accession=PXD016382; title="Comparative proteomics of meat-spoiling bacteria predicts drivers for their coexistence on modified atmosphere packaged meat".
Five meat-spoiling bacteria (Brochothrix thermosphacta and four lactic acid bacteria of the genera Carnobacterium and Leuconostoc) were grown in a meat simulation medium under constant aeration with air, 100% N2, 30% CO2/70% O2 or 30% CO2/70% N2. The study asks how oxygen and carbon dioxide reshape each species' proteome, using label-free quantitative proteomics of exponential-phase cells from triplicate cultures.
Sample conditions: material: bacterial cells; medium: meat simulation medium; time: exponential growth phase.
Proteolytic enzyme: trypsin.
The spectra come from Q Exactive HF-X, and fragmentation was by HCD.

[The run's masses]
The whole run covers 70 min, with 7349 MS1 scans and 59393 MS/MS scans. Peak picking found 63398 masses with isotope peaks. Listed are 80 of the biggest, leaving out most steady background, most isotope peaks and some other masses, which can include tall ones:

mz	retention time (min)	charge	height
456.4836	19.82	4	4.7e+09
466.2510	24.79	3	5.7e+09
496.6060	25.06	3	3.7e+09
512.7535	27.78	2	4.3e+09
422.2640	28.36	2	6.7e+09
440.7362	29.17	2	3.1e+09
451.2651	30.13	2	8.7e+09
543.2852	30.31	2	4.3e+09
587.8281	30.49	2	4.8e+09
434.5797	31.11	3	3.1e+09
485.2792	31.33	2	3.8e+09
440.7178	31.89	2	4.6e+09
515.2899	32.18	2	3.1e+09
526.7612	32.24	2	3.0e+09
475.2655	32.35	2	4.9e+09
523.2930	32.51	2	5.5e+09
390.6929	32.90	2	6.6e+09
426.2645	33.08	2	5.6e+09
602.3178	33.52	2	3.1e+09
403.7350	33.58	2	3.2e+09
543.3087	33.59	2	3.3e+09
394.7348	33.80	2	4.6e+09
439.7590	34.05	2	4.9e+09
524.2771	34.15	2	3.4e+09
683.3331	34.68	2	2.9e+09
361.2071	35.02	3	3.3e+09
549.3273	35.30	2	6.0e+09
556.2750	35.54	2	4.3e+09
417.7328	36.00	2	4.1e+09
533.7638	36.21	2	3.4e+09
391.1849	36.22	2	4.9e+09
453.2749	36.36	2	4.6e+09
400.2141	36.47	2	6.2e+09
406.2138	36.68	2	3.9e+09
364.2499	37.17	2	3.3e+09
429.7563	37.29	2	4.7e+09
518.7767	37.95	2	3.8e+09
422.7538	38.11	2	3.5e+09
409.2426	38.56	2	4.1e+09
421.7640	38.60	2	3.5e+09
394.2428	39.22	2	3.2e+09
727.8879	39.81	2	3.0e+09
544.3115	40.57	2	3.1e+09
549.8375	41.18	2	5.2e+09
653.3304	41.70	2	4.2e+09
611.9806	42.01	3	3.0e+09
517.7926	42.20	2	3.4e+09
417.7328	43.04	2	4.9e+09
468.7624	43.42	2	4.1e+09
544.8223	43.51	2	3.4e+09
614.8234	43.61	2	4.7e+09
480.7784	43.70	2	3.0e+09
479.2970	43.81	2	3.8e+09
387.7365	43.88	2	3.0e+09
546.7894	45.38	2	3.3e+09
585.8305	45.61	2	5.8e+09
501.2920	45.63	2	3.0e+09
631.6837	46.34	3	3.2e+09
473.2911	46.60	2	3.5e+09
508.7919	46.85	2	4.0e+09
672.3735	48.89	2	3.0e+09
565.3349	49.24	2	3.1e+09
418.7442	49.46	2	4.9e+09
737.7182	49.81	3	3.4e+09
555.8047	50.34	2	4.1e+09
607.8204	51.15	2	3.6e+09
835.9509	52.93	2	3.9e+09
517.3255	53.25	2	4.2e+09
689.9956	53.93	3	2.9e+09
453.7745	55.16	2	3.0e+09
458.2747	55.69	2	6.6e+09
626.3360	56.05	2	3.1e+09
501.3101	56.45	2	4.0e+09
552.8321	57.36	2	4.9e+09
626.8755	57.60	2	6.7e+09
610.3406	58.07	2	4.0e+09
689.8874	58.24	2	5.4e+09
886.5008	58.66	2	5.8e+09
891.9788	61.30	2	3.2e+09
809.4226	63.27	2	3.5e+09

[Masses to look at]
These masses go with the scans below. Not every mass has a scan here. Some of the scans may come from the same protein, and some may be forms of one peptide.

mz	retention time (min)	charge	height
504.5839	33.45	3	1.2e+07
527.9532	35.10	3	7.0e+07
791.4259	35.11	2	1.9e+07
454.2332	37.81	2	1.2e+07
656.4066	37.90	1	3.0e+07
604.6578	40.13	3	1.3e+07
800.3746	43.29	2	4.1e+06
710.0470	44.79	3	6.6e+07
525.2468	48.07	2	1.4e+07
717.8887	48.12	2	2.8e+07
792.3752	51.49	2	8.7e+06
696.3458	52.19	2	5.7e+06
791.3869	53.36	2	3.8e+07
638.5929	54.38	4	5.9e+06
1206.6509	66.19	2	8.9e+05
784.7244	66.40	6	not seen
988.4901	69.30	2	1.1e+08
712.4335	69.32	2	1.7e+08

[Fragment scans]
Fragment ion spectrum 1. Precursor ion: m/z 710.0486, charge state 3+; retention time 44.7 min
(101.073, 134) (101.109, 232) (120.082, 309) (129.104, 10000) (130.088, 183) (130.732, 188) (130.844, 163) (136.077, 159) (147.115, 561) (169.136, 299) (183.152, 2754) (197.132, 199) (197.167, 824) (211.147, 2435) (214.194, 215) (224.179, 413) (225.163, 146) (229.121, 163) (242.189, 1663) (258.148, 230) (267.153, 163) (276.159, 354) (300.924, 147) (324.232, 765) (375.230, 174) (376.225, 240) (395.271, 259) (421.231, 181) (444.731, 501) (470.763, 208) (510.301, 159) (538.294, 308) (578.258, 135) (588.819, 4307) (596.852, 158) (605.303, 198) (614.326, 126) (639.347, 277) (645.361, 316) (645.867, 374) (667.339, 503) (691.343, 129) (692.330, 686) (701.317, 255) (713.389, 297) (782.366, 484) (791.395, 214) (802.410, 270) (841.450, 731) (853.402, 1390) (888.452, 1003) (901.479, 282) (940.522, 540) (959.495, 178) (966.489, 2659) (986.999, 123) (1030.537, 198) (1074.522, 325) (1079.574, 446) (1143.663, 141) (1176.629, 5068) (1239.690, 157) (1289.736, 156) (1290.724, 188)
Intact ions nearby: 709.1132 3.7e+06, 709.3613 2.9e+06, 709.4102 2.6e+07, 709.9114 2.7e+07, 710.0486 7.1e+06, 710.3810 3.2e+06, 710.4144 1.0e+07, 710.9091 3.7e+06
Fragment matches:
y1-H2O 129.10
y10 888.45
b8 841.45
y8 692.33
y1 147.12
b9 940.52
y10++ 444.73
y12 1074.52
b7 713.39
y4 376.23
a1 101.11
y3-NH3 258.15
y9 791.40
b9++ 470.76
y7 605.30
y1-NH3 130.09
b8++ 421.23
y11 959.50
b12 1239.69
Imm-Q 101.07
b6 614.33
ID: KGEELGVQVIDAPVSGGDTGAK selected as M+1 [90%]
From: 2-hydroxy-3-oxopropionate reductase (C122C_0047, A0A9Q3XSY8)

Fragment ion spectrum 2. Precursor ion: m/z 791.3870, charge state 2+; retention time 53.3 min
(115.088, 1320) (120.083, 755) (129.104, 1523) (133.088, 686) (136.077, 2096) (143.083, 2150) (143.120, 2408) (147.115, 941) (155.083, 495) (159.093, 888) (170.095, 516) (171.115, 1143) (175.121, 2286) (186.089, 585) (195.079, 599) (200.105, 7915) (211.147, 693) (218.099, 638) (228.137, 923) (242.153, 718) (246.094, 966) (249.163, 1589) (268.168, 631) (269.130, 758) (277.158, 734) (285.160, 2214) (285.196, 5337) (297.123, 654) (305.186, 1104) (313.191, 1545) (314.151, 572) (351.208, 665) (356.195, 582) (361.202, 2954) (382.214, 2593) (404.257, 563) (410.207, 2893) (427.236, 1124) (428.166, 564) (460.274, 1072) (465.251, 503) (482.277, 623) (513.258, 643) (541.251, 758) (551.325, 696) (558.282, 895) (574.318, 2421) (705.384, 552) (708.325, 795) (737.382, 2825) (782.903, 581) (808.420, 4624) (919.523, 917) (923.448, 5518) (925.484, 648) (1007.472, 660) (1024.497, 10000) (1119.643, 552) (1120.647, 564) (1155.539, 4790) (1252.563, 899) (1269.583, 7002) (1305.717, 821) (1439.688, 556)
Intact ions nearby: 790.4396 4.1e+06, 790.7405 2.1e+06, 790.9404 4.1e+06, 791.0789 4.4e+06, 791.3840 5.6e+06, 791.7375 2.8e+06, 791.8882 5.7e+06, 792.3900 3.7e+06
Fragment matches:
y8 1024.50
b3 200.11
y10 1269.58
y7 923.45
a4 285.20
y9 1155.54
y6 808.42
y2 361.20
b5-NH3 410.21
y5 737.38
y4 574.32
internal GL-CO 143.12
y1 175.12
internal GLN 285.16
b2 143.08
Imm-Y 136.08
b4 313.19
a2 115.09
internal GL 171.12
b5 427.24
y3 460.27
internal NM 246.09
internal LN 228.14
y10-NH3 1252.56
b6 558.28
Imm-W 159.09
b6-NH3 541.25
internal AGL 242.15
y8-NH3 1007.47
internal NM-CO 218.10
internal AGLN 356.20
y12 1439.69
ID: AAGLNMTDAYNVWR [99%]
From: 2-hydroxy-3-oxopropionate reductase (C122C_0047, A0A9Q3XSY8)

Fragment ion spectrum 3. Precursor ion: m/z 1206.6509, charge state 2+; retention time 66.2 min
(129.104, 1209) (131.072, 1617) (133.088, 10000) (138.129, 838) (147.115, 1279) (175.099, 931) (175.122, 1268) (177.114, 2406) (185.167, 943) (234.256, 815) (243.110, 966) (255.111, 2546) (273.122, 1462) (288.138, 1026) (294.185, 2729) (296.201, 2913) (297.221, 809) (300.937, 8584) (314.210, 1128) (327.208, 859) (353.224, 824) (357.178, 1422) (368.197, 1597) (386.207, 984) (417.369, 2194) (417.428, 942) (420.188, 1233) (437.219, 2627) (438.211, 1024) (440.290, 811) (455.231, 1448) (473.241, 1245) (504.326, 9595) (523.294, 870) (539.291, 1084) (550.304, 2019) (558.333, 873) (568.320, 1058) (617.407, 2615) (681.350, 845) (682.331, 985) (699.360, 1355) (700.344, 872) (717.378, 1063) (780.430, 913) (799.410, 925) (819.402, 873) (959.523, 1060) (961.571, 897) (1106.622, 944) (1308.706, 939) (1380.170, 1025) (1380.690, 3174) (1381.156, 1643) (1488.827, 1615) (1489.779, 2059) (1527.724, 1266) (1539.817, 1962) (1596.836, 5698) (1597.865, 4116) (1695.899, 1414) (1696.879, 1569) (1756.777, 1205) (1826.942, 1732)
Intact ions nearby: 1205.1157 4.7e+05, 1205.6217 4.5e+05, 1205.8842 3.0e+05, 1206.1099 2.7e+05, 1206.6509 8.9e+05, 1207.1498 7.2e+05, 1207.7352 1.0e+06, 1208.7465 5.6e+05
Fragment matches:
y4 504.33
y15 1596.84
internal LSI-H2O 296.20
y2 294.19
y5 617.41
b3-H2O 255.11
y14 1539.82
y17 1826.94
b4-H2O 368.20
b3 273.12
b5-H2O 455.23
y16 1695.90
b7-H2O 699.36
y1 147.12
b5 473.24
y1-H2O 129.10
internal LSI 314.21
b7 717.38
b6-H2O 568.32
internal MVG 288.14
b4 386.21
y9 1106.62
y11 1308.71
b8-NH3 799.41
b7-NH3 700.34
ID: NGTLSIMVGGSSTTFDQVLPIFK [90%]
From: 2-hydroxy-3-oxopropionate reductase (C122C_0047, A0A9Q3XSY8)

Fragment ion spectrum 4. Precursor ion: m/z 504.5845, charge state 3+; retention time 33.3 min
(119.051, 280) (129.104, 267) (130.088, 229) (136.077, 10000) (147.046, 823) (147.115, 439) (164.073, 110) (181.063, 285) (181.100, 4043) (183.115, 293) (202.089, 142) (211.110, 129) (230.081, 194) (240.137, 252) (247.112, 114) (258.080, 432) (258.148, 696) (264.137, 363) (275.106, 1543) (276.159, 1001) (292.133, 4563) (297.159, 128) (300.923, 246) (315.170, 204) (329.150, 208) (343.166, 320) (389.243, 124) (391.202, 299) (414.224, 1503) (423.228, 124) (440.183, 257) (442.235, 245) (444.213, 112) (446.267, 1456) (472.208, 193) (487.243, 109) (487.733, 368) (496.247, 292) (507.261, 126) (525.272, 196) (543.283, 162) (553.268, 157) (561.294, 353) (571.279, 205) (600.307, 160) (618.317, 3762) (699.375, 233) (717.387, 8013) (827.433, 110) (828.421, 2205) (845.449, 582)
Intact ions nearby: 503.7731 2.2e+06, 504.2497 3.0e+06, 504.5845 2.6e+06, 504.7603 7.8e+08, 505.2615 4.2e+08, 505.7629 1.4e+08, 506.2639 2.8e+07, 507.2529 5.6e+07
Fragment matches: no assignments
ID: unassigned

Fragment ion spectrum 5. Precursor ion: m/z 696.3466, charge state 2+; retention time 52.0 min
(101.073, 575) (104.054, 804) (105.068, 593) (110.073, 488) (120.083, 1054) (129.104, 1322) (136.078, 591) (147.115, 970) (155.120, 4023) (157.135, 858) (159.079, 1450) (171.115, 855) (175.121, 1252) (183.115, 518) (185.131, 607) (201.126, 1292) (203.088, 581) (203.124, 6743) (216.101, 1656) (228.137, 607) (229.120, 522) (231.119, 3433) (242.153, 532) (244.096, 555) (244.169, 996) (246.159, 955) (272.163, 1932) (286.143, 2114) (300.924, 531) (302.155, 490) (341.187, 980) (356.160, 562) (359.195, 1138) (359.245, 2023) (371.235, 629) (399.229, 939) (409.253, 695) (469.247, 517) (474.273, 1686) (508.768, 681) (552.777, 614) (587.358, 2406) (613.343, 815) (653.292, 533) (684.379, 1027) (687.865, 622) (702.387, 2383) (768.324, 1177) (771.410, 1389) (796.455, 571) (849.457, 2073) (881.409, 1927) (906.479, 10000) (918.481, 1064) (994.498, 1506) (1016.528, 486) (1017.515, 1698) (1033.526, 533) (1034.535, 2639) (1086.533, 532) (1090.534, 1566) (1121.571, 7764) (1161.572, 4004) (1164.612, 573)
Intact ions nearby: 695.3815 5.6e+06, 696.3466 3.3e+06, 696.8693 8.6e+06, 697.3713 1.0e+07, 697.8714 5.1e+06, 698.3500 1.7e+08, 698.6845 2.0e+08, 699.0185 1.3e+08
Fragment matches:
a2 203.12
y11 1161.57
b2 231.12
internal SAG 216.10
y10 1090.53
y7 771.41
y1-H2O 129.10
y8 918.48
Imm-F 120.08
y6 684.38
y1 147.12
y5 613.34
Imm-M 104.05
y3 409.25
Imm-Y 136.08
internal AGD 244.10
b3 302.16
ID: VMAGDFSAGFYVK [99%]
From: 2-hydroxy-3-oxopropionate reductase (C122C_0047, A0A9Q3XSY8)
Another precursor seems to contribute: IDGLLIDEDYAR, 2+, precursor 696.86. Ions: y1 175.12, b2 229.12, y2 246.16, b3 286.14, b4 399.23, y5 653.29, y6 768.32, y7 881.41, y8 994.50, y10 1164.61

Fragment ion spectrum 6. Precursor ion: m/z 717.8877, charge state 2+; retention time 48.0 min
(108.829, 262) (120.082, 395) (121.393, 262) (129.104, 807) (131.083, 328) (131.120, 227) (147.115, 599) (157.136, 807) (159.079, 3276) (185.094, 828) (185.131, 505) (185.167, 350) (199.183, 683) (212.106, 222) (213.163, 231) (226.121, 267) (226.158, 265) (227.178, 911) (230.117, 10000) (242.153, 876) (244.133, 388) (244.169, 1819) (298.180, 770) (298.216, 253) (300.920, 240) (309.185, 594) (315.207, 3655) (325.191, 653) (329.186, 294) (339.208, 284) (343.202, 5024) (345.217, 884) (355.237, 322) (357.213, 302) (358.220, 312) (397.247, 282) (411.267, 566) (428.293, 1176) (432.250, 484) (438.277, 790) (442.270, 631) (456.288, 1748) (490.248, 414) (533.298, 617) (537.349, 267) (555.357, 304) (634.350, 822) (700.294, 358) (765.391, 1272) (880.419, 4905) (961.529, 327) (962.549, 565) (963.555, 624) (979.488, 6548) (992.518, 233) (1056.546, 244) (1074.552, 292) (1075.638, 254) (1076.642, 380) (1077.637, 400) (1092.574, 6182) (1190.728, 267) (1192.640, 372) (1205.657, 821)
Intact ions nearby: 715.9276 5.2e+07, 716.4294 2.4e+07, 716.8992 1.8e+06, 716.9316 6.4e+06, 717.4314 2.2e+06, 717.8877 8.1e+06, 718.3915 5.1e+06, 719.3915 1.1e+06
Fragment matches:
b3 230.12
y9 979.49
y10 1092.57
b4 343.20
y8 880.42
a4 315.21
b2 159.08
y2 244.17
b5 456.29
y7 765.39
a5 428.29
internal IL 227.18
y3 345.22
internal GAI 242.15
y6 634.35
y11 1205.66
internal AI-CO 157.14
y1-H2O 129.10
b5-H2O 438.28
internal IL-CO 199.18
b4-H2O 325.19
y5 533.30
y1 147.12
internal AI 185.13
y4 432.25
y9++ 490.25
internal LV-CO 185.17
a2 131.08
internal GAIL 355.24
b6 555.36
b6-H2O 537.35
y2-H2O 226.16
internal AIL 298.22
internal LV 213.16
b3-H2O 212.11
ID: TGAILVDMTTSTPK [99%]
From: 2-hydroxy-3-oxopropionate reductase (C122C_0047, A0A9Q3XSY8)

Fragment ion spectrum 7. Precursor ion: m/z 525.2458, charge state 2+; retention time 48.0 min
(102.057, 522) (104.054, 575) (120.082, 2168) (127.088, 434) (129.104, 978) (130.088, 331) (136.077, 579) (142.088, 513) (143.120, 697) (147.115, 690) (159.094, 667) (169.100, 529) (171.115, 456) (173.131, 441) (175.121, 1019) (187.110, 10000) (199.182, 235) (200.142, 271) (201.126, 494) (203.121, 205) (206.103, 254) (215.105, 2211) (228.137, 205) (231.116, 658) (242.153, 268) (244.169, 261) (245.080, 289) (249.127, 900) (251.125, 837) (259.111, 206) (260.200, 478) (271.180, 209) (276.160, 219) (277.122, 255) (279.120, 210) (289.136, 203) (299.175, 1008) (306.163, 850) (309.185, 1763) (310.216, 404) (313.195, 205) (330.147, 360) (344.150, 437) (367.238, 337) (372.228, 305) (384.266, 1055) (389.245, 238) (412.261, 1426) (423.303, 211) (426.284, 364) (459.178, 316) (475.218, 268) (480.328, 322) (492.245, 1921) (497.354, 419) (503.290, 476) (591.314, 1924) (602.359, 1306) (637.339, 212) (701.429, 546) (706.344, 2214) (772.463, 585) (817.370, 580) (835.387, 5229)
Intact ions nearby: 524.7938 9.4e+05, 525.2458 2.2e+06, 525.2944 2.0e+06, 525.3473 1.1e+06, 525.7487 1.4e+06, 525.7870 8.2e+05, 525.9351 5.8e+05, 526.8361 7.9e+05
Fragment matches:
a2 187.11
y6 835.39
y5 706.34
b2 215.11
y4 591.31
y3 492.25
y1 175.12
y2 306.16
Imm-W 159.09
y6-H2O 817.37
Imm-M 104.05
Imm-E 102.06
b3 344.15
b4 459.18
internal ED 245.08
y3-NH3 475.22
y2-NH3 289.14
ID: DVEDVWMR [99%]
From: 2-hydroxy-3-oxopropionate reductase (C122C_0047, A0A9Q3XSY8)

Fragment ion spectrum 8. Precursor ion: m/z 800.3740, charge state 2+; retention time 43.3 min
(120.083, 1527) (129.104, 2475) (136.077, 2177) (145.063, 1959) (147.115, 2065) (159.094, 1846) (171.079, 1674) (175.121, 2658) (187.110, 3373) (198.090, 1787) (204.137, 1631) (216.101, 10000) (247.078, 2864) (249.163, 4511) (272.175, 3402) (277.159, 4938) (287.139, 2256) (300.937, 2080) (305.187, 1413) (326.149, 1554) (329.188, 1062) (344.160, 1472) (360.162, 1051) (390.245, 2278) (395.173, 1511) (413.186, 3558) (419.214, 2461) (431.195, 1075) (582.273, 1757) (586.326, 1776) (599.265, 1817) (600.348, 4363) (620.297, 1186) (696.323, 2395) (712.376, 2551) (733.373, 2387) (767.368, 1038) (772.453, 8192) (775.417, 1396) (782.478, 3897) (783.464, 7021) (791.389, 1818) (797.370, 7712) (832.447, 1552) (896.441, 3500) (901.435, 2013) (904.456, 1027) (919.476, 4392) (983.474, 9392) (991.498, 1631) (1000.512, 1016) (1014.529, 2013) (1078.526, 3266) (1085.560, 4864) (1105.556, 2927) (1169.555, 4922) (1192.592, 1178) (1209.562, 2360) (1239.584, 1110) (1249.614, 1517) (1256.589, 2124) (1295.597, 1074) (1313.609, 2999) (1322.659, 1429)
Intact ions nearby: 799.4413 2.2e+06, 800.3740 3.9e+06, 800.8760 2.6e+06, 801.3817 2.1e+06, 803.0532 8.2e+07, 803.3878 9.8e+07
Fragment matches:
b3 216.10
y8 983.47
y6 797.37
y9 1169.56
y8-CH4SO 919.48
b6-H2O 413.19
y7 896.44
y2 272.18
internal SV 187.11
y11 1313.61
y9-CH4SO 1105.56
y1 175.12
y3 419.21
y5 696.32
y6-CH4SO 733.37
b4 287.14
Imm-Y 136.08
y10 1256.59
b2 145.06
Imm-W 159.09
b7-H2O 599.27
b3-H2O 198.09
y4 582.27
b5-H2O 326.15
y7-CH4SO 832.45
y11-CH4SO 1249.61
b5 344.16
y10-CH4SO 1192.59
b6 431.20
y11-H2O 1295.60
ID: SGAAGSWSVTNYM[+15.9949]PR [99%]
From: 2-hydroxy-3-oxopropionate reductase (C122C_0047, A0A9Q3XSY8)

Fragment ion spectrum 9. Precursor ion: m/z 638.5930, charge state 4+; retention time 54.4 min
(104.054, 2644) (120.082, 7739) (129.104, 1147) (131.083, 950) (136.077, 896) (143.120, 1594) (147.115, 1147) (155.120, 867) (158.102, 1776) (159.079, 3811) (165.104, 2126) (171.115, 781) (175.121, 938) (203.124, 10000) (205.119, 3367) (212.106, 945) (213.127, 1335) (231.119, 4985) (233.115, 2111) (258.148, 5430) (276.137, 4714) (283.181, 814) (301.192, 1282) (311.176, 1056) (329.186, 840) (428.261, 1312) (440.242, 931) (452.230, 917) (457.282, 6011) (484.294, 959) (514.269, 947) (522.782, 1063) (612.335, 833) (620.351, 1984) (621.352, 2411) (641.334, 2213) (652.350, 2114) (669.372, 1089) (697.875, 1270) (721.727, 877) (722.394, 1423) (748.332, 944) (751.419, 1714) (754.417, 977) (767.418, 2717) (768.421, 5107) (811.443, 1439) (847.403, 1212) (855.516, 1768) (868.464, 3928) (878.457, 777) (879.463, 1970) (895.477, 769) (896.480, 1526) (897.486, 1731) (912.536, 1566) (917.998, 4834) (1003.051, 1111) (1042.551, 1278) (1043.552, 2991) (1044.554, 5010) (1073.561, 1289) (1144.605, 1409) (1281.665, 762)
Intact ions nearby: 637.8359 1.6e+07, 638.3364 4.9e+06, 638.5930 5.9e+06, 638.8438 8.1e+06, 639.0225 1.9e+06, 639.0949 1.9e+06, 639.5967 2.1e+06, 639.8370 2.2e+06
Fragment matches:
b3 258.15
y16++ 918.00
y15++ 868.46
b2 159.08
Imm-M 104.05
y11++ 641.33
y5 652.35
y6 751.42
y14++ 811.44
y10 1144.61
y9 1073.56
y12++ 697.88
y18++ 1003.05
internal QVT-H2O 311.18
y13++ 754.42
a2 131.08
y1 175.12
y7++ 440.24
y3 452.23
Imm-Y 136.08
y20+++ 721.73
internal QVT 329.19
y16+++ 612.34
y11 1281.67
ID: TGVMGTGIVNNLLHAGHQVTVYNR [99%]
From: 2-hydroxy-3-oxopropionate reductase (C122C_0047, A0A9Q3XSY8)

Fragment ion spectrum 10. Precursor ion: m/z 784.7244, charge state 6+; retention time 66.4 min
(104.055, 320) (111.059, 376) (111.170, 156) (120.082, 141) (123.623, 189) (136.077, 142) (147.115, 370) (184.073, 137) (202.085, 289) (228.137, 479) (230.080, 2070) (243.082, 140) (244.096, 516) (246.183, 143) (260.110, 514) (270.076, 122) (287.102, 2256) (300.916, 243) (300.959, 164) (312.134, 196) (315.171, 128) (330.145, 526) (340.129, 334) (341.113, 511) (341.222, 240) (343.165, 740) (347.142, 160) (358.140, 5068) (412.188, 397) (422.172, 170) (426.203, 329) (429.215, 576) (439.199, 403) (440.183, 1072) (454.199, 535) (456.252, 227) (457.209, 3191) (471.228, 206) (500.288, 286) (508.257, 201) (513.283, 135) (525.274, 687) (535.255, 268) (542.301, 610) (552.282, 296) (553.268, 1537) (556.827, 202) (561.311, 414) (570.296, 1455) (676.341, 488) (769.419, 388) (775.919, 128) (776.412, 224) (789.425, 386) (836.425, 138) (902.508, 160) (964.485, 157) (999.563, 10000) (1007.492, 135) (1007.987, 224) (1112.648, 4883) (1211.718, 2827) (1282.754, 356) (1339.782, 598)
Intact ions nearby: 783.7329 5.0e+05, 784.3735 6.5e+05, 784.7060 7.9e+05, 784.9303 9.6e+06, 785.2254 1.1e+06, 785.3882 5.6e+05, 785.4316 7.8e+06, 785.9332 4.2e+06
Fragment matches: no assignments
ID: not identified

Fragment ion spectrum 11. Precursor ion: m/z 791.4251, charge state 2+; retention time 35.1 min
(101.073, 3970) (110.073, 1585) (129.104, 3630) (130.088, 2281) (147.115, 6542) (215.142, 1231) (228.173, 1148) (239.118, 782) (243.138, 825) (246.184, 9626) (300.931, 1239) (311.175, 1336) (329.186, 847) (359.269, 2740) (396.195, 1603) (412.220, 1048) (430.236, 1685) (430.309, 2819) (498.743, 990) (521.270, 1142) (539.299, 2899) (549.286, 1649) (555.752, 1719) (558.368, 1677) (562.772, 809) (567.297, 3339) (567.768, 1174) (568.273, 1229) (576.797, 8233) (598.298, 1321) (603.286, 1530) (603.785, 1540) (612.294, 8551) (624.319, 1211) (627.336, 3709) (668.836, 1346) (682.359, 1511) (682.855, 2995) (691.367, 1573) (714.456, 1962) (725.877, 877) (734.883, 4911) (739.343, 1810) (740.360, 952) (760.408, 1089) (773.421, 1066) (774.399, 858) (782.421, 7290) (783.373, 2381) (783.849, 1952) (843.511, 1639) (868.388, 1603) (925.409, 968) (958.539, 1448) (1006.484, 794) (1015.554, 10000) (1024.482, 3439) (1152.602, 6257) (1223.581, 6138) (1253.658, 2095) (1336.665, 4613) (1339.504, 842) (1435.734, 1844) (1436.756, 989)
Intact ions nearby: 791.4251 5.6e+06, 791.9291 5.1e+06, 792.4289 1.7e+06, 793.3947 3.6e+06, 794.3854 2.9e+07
Fragment matches:
y10 1015.55
y2 246.18
b12++ 612.29
precursor-H2O++ 782.42
y1 147.12
y11 1152.60
b12 1223.58
y14++ 734.88
b13 1336.67
Imm-Q 101.07
y12++ 627.34
y1-H2O 129.10
b10 1024.48
b5 567.30
y13-NH3++ 682.86
a5 539.30
y4 430.31
y3 359.27
y1-NH3 130.09
y12 1253.66
y7 714.46
b14 1435.73
b7 739.34
b4 430.24
y5 558.37
b5-H2O 549.29
y8 843.51
b8 868.39
Imm-H 110.07
y13++ 691.37
b12-NH3++ 603.79
b12-H2O++ 603.29
y13-H2O++ 682.36
y9 958.54
b13++ 668.84
b3-H2O 311.18
b11-H2O++ iso1 568.27
b6 624.32
b11-H2O++ 567.77
y2-H2O 228.17
b4-H2O 412.22
b9 925.41
y14-H2O++ 725.88
b3 329.19
internal TH 239.12
ID: LSQTHGDEGVQAIVK [99%]
From: 2-hydroxy-3-oxopropionate reductase (C122C_0047, A0A9Q3XSY8)

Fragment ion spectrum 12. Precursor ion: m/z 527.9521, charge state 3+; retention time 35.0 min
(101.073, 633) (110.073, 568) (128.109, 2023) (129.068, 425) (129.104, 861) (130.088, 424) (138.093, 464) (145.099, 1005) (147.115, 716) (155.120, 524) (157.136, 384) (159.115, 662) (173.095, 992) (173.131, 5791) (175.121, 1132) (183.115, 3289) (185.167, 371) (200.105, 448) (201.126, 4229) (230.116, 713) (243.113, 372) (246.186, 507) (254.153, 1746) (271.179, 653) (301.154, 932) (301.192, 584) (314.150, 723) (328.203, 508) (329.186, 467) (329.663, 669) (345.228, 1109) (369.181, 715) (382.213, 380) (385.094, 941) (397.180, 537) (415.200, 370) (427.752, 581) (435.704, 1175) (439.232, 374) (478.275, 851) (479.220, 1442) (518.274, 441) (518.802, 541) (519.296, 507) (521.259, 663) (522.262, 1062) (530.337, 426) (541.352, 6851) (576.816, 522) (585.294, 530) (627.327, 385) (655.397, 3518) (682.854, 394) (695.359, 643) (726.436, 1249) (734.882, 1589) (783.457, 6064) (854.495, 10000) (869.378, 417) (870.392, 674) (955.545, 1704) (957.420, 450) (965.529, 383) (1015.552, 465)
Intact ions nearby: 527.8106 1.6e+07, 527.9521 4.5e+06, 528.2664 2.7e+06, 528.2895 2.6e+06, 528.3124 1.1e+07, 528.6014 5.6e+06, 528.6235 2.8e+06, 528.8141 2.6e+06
The same neutral mass as scan 11, at another charge and at about the same time. Shared peaks include that scan's b3, y1, y2, y10, y12++ and y14++.
Fragment matches:
a2 173.13
b2 201.13
b2-H2O 183.12
y14++ 734.88
y1-H2O 129.10
y1 147.12
y5-NH3++ 271.18
Imm-Q 101.07
a3 301.19
Imm-H 110.07
y11++ 576.82
y2 246.19
b3 329.19
y10 1015.55
y1-NH3 130.09
y13-NH3++ 682.85
y12++ 627.33
ID: LSQTHGDEGVQAIVK [90%]
From: 2-hydroxy-3-oxopropionate reductase (C122C_0047, A0A9Q3XSY8)

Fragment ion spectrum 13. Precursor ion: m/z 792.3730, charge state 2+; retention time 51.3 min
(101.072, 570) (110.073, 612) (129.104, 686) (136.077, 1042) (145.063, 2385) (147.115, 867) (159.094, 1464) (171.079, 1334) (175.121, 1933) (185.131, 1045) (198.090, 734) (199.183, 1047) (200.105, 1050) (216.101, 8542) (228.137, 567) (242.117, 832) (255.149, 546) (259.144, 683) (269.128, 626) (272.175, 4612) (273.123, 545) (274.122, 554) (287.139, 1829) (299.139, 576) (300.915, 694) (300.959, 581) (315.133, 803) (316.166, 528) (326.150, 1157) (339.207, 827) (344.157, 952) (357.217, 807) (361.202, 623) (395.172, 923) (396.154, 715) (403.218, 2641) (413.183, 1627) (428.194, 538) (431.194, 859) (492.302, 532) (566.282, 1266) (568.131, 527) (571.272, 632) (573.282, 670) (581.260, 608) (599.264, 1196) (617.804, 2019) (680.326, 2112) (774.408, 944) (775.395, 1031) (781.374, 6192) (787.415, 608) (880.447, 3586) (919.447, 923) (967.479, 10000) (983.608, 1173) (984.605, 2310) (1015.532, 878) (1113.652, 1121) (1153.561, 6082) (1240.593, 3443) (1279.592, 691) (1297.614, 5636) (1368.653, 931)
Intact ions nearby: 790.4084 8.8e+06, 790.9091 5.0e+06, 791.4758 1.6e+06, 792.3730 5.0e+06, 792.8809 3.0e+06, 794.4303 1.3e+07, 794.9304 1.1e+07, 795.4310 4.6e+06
Compared with scan 8, the neutral mass is about 16.00 Da lighter. The peaks in common include that scan's b2, b3, b4, b5, b6, y1 and y2. Moved by the same mass: that scan's y3 to 403.22, y4 to 566.28, y5 to 680.33, y6 to 781.37, y7 to 880.45.
Fragment matches:
y8 967.48
b3 216.10
y6 781.37
y9 1153.56
y11 1297.61
y2 272.18
y7 880.45
y10 1240.59
y3 403.22
b2 145.06
y5 680.33
y1 175.12
b4 287.14
b6-H2O 413.18
Imm-W 159.09
y4 566.28
b7-H2O 599.26
b5-H2O 326.15
internal GAA 200.11
Imm-Y 136.08
b5 344.16
y12 1368.65
b6 431.19
b3-H2O 198.09
a4 259.14
b4-H2O 269.13
internal SW 274.12
y2-NH3 255.15
a5 316.17
ID: SGAAGSWSVTNYMPR [90%]
From: 2-hydroxy-3-oxopropionate reductase (C122C_0047, A0A9Q3XSY8)

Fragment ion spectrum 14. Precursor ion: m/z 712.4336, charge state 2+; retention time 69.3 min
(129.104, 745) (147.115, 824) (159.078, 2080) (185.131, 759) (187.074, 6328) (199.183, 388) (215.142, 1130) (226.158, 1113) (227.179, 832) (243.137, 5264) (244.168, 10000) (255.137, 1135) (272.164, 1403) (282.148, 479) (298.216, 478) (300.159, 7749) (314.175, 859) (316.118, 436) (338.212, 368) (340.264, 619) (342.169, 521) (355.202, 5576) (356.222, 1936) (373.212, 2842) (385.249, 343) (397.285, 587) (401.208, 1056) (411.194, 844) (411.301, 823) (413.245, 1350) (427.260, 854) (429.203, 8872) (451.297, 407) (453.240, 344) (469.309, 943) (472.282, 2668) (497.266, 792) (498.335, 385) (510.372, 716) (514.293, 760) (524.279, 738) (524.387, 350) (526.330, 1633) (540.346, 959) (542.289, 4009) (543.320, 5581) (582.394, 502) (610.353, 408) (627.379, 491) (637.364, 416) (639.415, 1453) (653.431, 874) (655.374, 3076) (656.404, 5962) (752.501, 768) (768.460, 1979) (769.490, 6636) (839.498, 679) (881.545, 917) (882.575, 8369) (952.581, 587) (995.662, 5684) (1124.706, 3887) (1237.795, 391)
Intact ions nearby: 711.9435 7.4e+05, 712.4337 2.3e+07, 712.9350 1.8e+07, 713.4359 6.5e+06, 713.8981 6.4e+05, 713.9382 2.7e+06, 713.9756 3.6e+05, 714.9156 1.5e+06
Fragment matches:
y2 244.17
b4 429.20
y8 882.58
b3 300.16
y7 769.49
b2 187.07
y6 656.40
y9 995.66
y5 543.32
y3-H2O 355.20
internal LE 243.14
b5 542.29
y10 1124.71
b6 655.37
y3 373.21
y4 472.28
a2 159.08
b7 768.46
internal LEI 356.22
a3 272.16
internal LAVE 413.25
internal LE-CO 215.14
y2-H2O 226.16
a4 401.21
internal LEIL 469.31
b8 881.55
internal ALE 314.18
internal ALEI 427.26
b4-H2O 411.19
internal IL 227.18
y1 147.12
internal LLLA 411.30
a5 514.29
internal AL 185.13
y1-H2O 129.10
b5-H2O 524.28
internal ILL 340.26
b9 952.58
internal LLAV 397.29
a6 627.38
b3-H2O 282.15
internal LLA 298.22
b6-H2O 637.36
y11 1237.80
internal IL-CO 199.18
y9++ 498.34
internal LEI-H2O 338.21
y7++ 385.25
ID: DALEILLLAVEPK [99%]
From: Uncharacterized protein (C122C_1866, A0ABP2AZ52)

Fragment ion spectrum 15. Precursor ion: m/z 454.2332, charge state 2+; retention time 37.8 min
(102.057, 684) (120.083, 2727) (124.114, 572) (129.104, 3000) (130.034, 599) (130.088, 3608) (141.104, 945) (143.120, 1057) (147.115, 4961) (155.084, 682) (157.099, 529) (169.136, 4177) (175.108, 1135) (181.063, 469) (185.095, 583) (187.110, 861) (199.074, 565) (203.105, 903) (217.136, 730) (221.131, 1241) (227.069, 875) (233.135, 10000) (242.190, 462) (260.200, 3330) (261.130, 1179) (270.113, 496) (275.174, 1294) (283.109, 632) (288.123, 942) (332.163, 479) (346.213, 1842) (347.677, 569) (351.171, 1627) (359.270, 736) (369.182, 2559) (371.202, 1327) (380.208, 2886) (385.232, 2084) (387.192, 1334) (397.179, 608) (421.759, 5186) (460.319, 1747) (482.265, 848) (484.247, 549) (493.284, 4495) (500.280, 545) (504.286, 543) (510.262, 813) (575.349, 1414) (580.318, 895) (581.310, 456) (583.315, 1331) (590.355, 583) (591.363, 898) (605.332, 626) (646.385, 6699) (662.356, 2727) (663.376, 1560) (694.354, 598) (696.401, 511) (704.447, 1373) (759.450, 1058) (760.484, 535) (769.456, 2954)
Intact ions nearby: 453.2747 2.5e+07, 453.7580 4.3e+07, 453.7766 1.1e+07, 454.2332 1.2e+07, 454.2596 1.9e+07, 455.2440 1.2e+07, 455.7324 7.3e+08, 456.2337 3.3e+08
Fragment matches:
y1 147.12
y5 493.28
y1-NH3 130.09
y1-H2O 129.10
Imm-F 120.08
y4 346.21
y3 275.17
b2-H2O 227.07
a1 102.06
b4-H2O 397.18
ID: EDGIFAGAK [90%]
From: 2-hydroxy-3-oxopropionate reductase (C122C_0047, A0A9Q3XSY8)

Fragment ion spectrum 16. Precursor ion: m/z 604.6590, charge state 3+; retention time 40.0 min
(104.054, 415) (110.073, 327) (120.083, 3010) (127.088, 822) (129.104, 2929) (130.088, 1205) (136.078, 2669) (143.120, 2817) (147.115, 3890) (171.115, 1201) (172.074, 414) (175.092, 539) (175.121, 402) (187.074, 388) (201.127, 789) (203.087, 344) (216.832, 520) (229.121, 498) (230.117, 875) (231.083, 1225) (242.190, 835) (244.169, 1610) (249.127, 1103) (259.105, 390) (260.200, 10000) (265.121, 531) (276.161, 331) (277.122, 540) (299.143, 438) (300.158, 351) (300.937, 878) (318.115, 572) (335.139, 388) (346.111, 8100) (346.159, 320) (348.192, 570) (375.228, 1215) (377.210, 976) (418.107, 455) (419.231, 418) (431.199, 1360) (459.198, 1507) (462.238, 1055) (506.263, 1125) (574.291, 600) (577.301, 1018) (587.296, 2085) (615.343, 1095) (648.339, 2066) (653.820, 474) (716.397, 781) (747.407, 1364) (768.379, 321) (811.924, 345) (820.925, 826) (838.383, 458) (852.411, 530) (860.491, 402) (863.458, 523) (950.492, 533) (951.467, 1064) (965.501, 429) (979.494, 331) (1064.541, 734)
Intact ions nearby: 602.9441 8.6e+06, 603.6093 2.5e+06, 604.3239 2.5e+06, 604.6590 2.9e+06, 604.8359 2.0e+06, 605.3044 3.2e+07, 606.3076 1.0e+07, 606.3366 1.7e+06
Fragment matches:
y1 147.12
y1-H2O 129.10
a2 143.12
y8 648.34
y9 747.41
y1-NH3 130.09
b2 171.12
y6 506.26
b9 951.47
y7 577.30
internal AAS 230.12
y17++ 820.93
b10 1064.54
y4 348.19
b8 838.38
y5 419.23
y10 860.49
b3 300.16
y17-H2O++ 811.92
Imm-H 110.07
ID: AVEETGHNILVAASAGSGK selected as M+1 [99%]
From: ATP-dependent helicase/nuclease subunit A (addA, A0A9Q3SWN8)

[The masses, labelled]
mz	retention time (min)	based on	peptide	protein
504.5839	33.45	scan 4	unknown	-
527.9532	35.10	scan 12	LSQTHGDEGVQAIVK	2-hydroxy-3-oxopropionate reductase (A0A9Q3XSY8)
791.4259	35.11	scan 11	LSQTHGDEGVQAIVK	2-hydroxy-3-oxopropionate reductase (A0A9Q3XSY8)
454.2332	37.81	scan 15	EDGIFAGAK	2-hydroxy-3-oxopropionate reductase (A0A9Q3XSY8)
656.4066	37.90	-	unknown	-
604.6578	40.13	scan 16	AVEETGHNILVAASAGSGK selected as M+1	addA
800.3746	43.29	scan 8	SGAAGSWSVTNYM[+15.9949]PR	2-hydroxy-3-oxopropionate reductase (A0A9Q3XSY8)
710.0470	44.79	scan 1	KGEELGVQVIDAPVSGGDTGAK selected as M+1	2-hydroxy-3-oxopropionate reductase (A0A9Q3XSY8)
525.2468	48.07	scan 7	DVEDVWMR	2-hydroxy-3-oxopropionate reductase (A0A9Q3XSY8)
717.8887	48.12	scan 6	TGAILVDMTTSTPK	2-hydroxy-3-oxopropionate reductase (A0A9Q3XSY8)
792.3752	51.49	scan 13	SGAAGSWSVTNYMPR	2-hydroxy-3-oxopropionate reductase (A0A9Q3XSY8)
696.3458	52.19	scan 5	VMAGDFSAGFYVK	2-hydroxy-3-oxopropionate reductase (A0A9Q3XSY8)
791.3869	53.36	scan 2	AAGLNMTDAYNVWR	2-hydroxy-3-oxopropionate reductase (A0A9Q3XSY8)
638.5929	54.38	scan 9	TGVMGTGIVNNLLHAGHQVTVYNR	2-hydroxy-3-oxopropionate reductase (A0A9Q3XSY8)
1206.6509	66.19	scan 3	NGTLSIMVGGSSTTFDQVLPIFK	2-hydroxy-3-oxopropionate reductase (A0A9Q3XSY8)
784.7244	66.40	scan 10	unknown	-
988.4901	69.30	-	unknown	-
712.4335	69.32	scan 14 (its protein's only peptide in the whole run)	DALEILLLAVEPK	Uncharacterized protein (A0ABP2AZ52) (rests on one peptide)

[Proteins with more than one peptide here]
- Scans 1, 2, 3, 5, 6, 7, 8, 9, 11, 12, 13 and 15: 10 peptides of 2-hydroxy-3-oxopropionate reductase (C122C_0047, A0A9Q3XSY8). These scans cover residues 8-31, 69-99, 107-151, 193-234 and 267-281 of its 287 residues.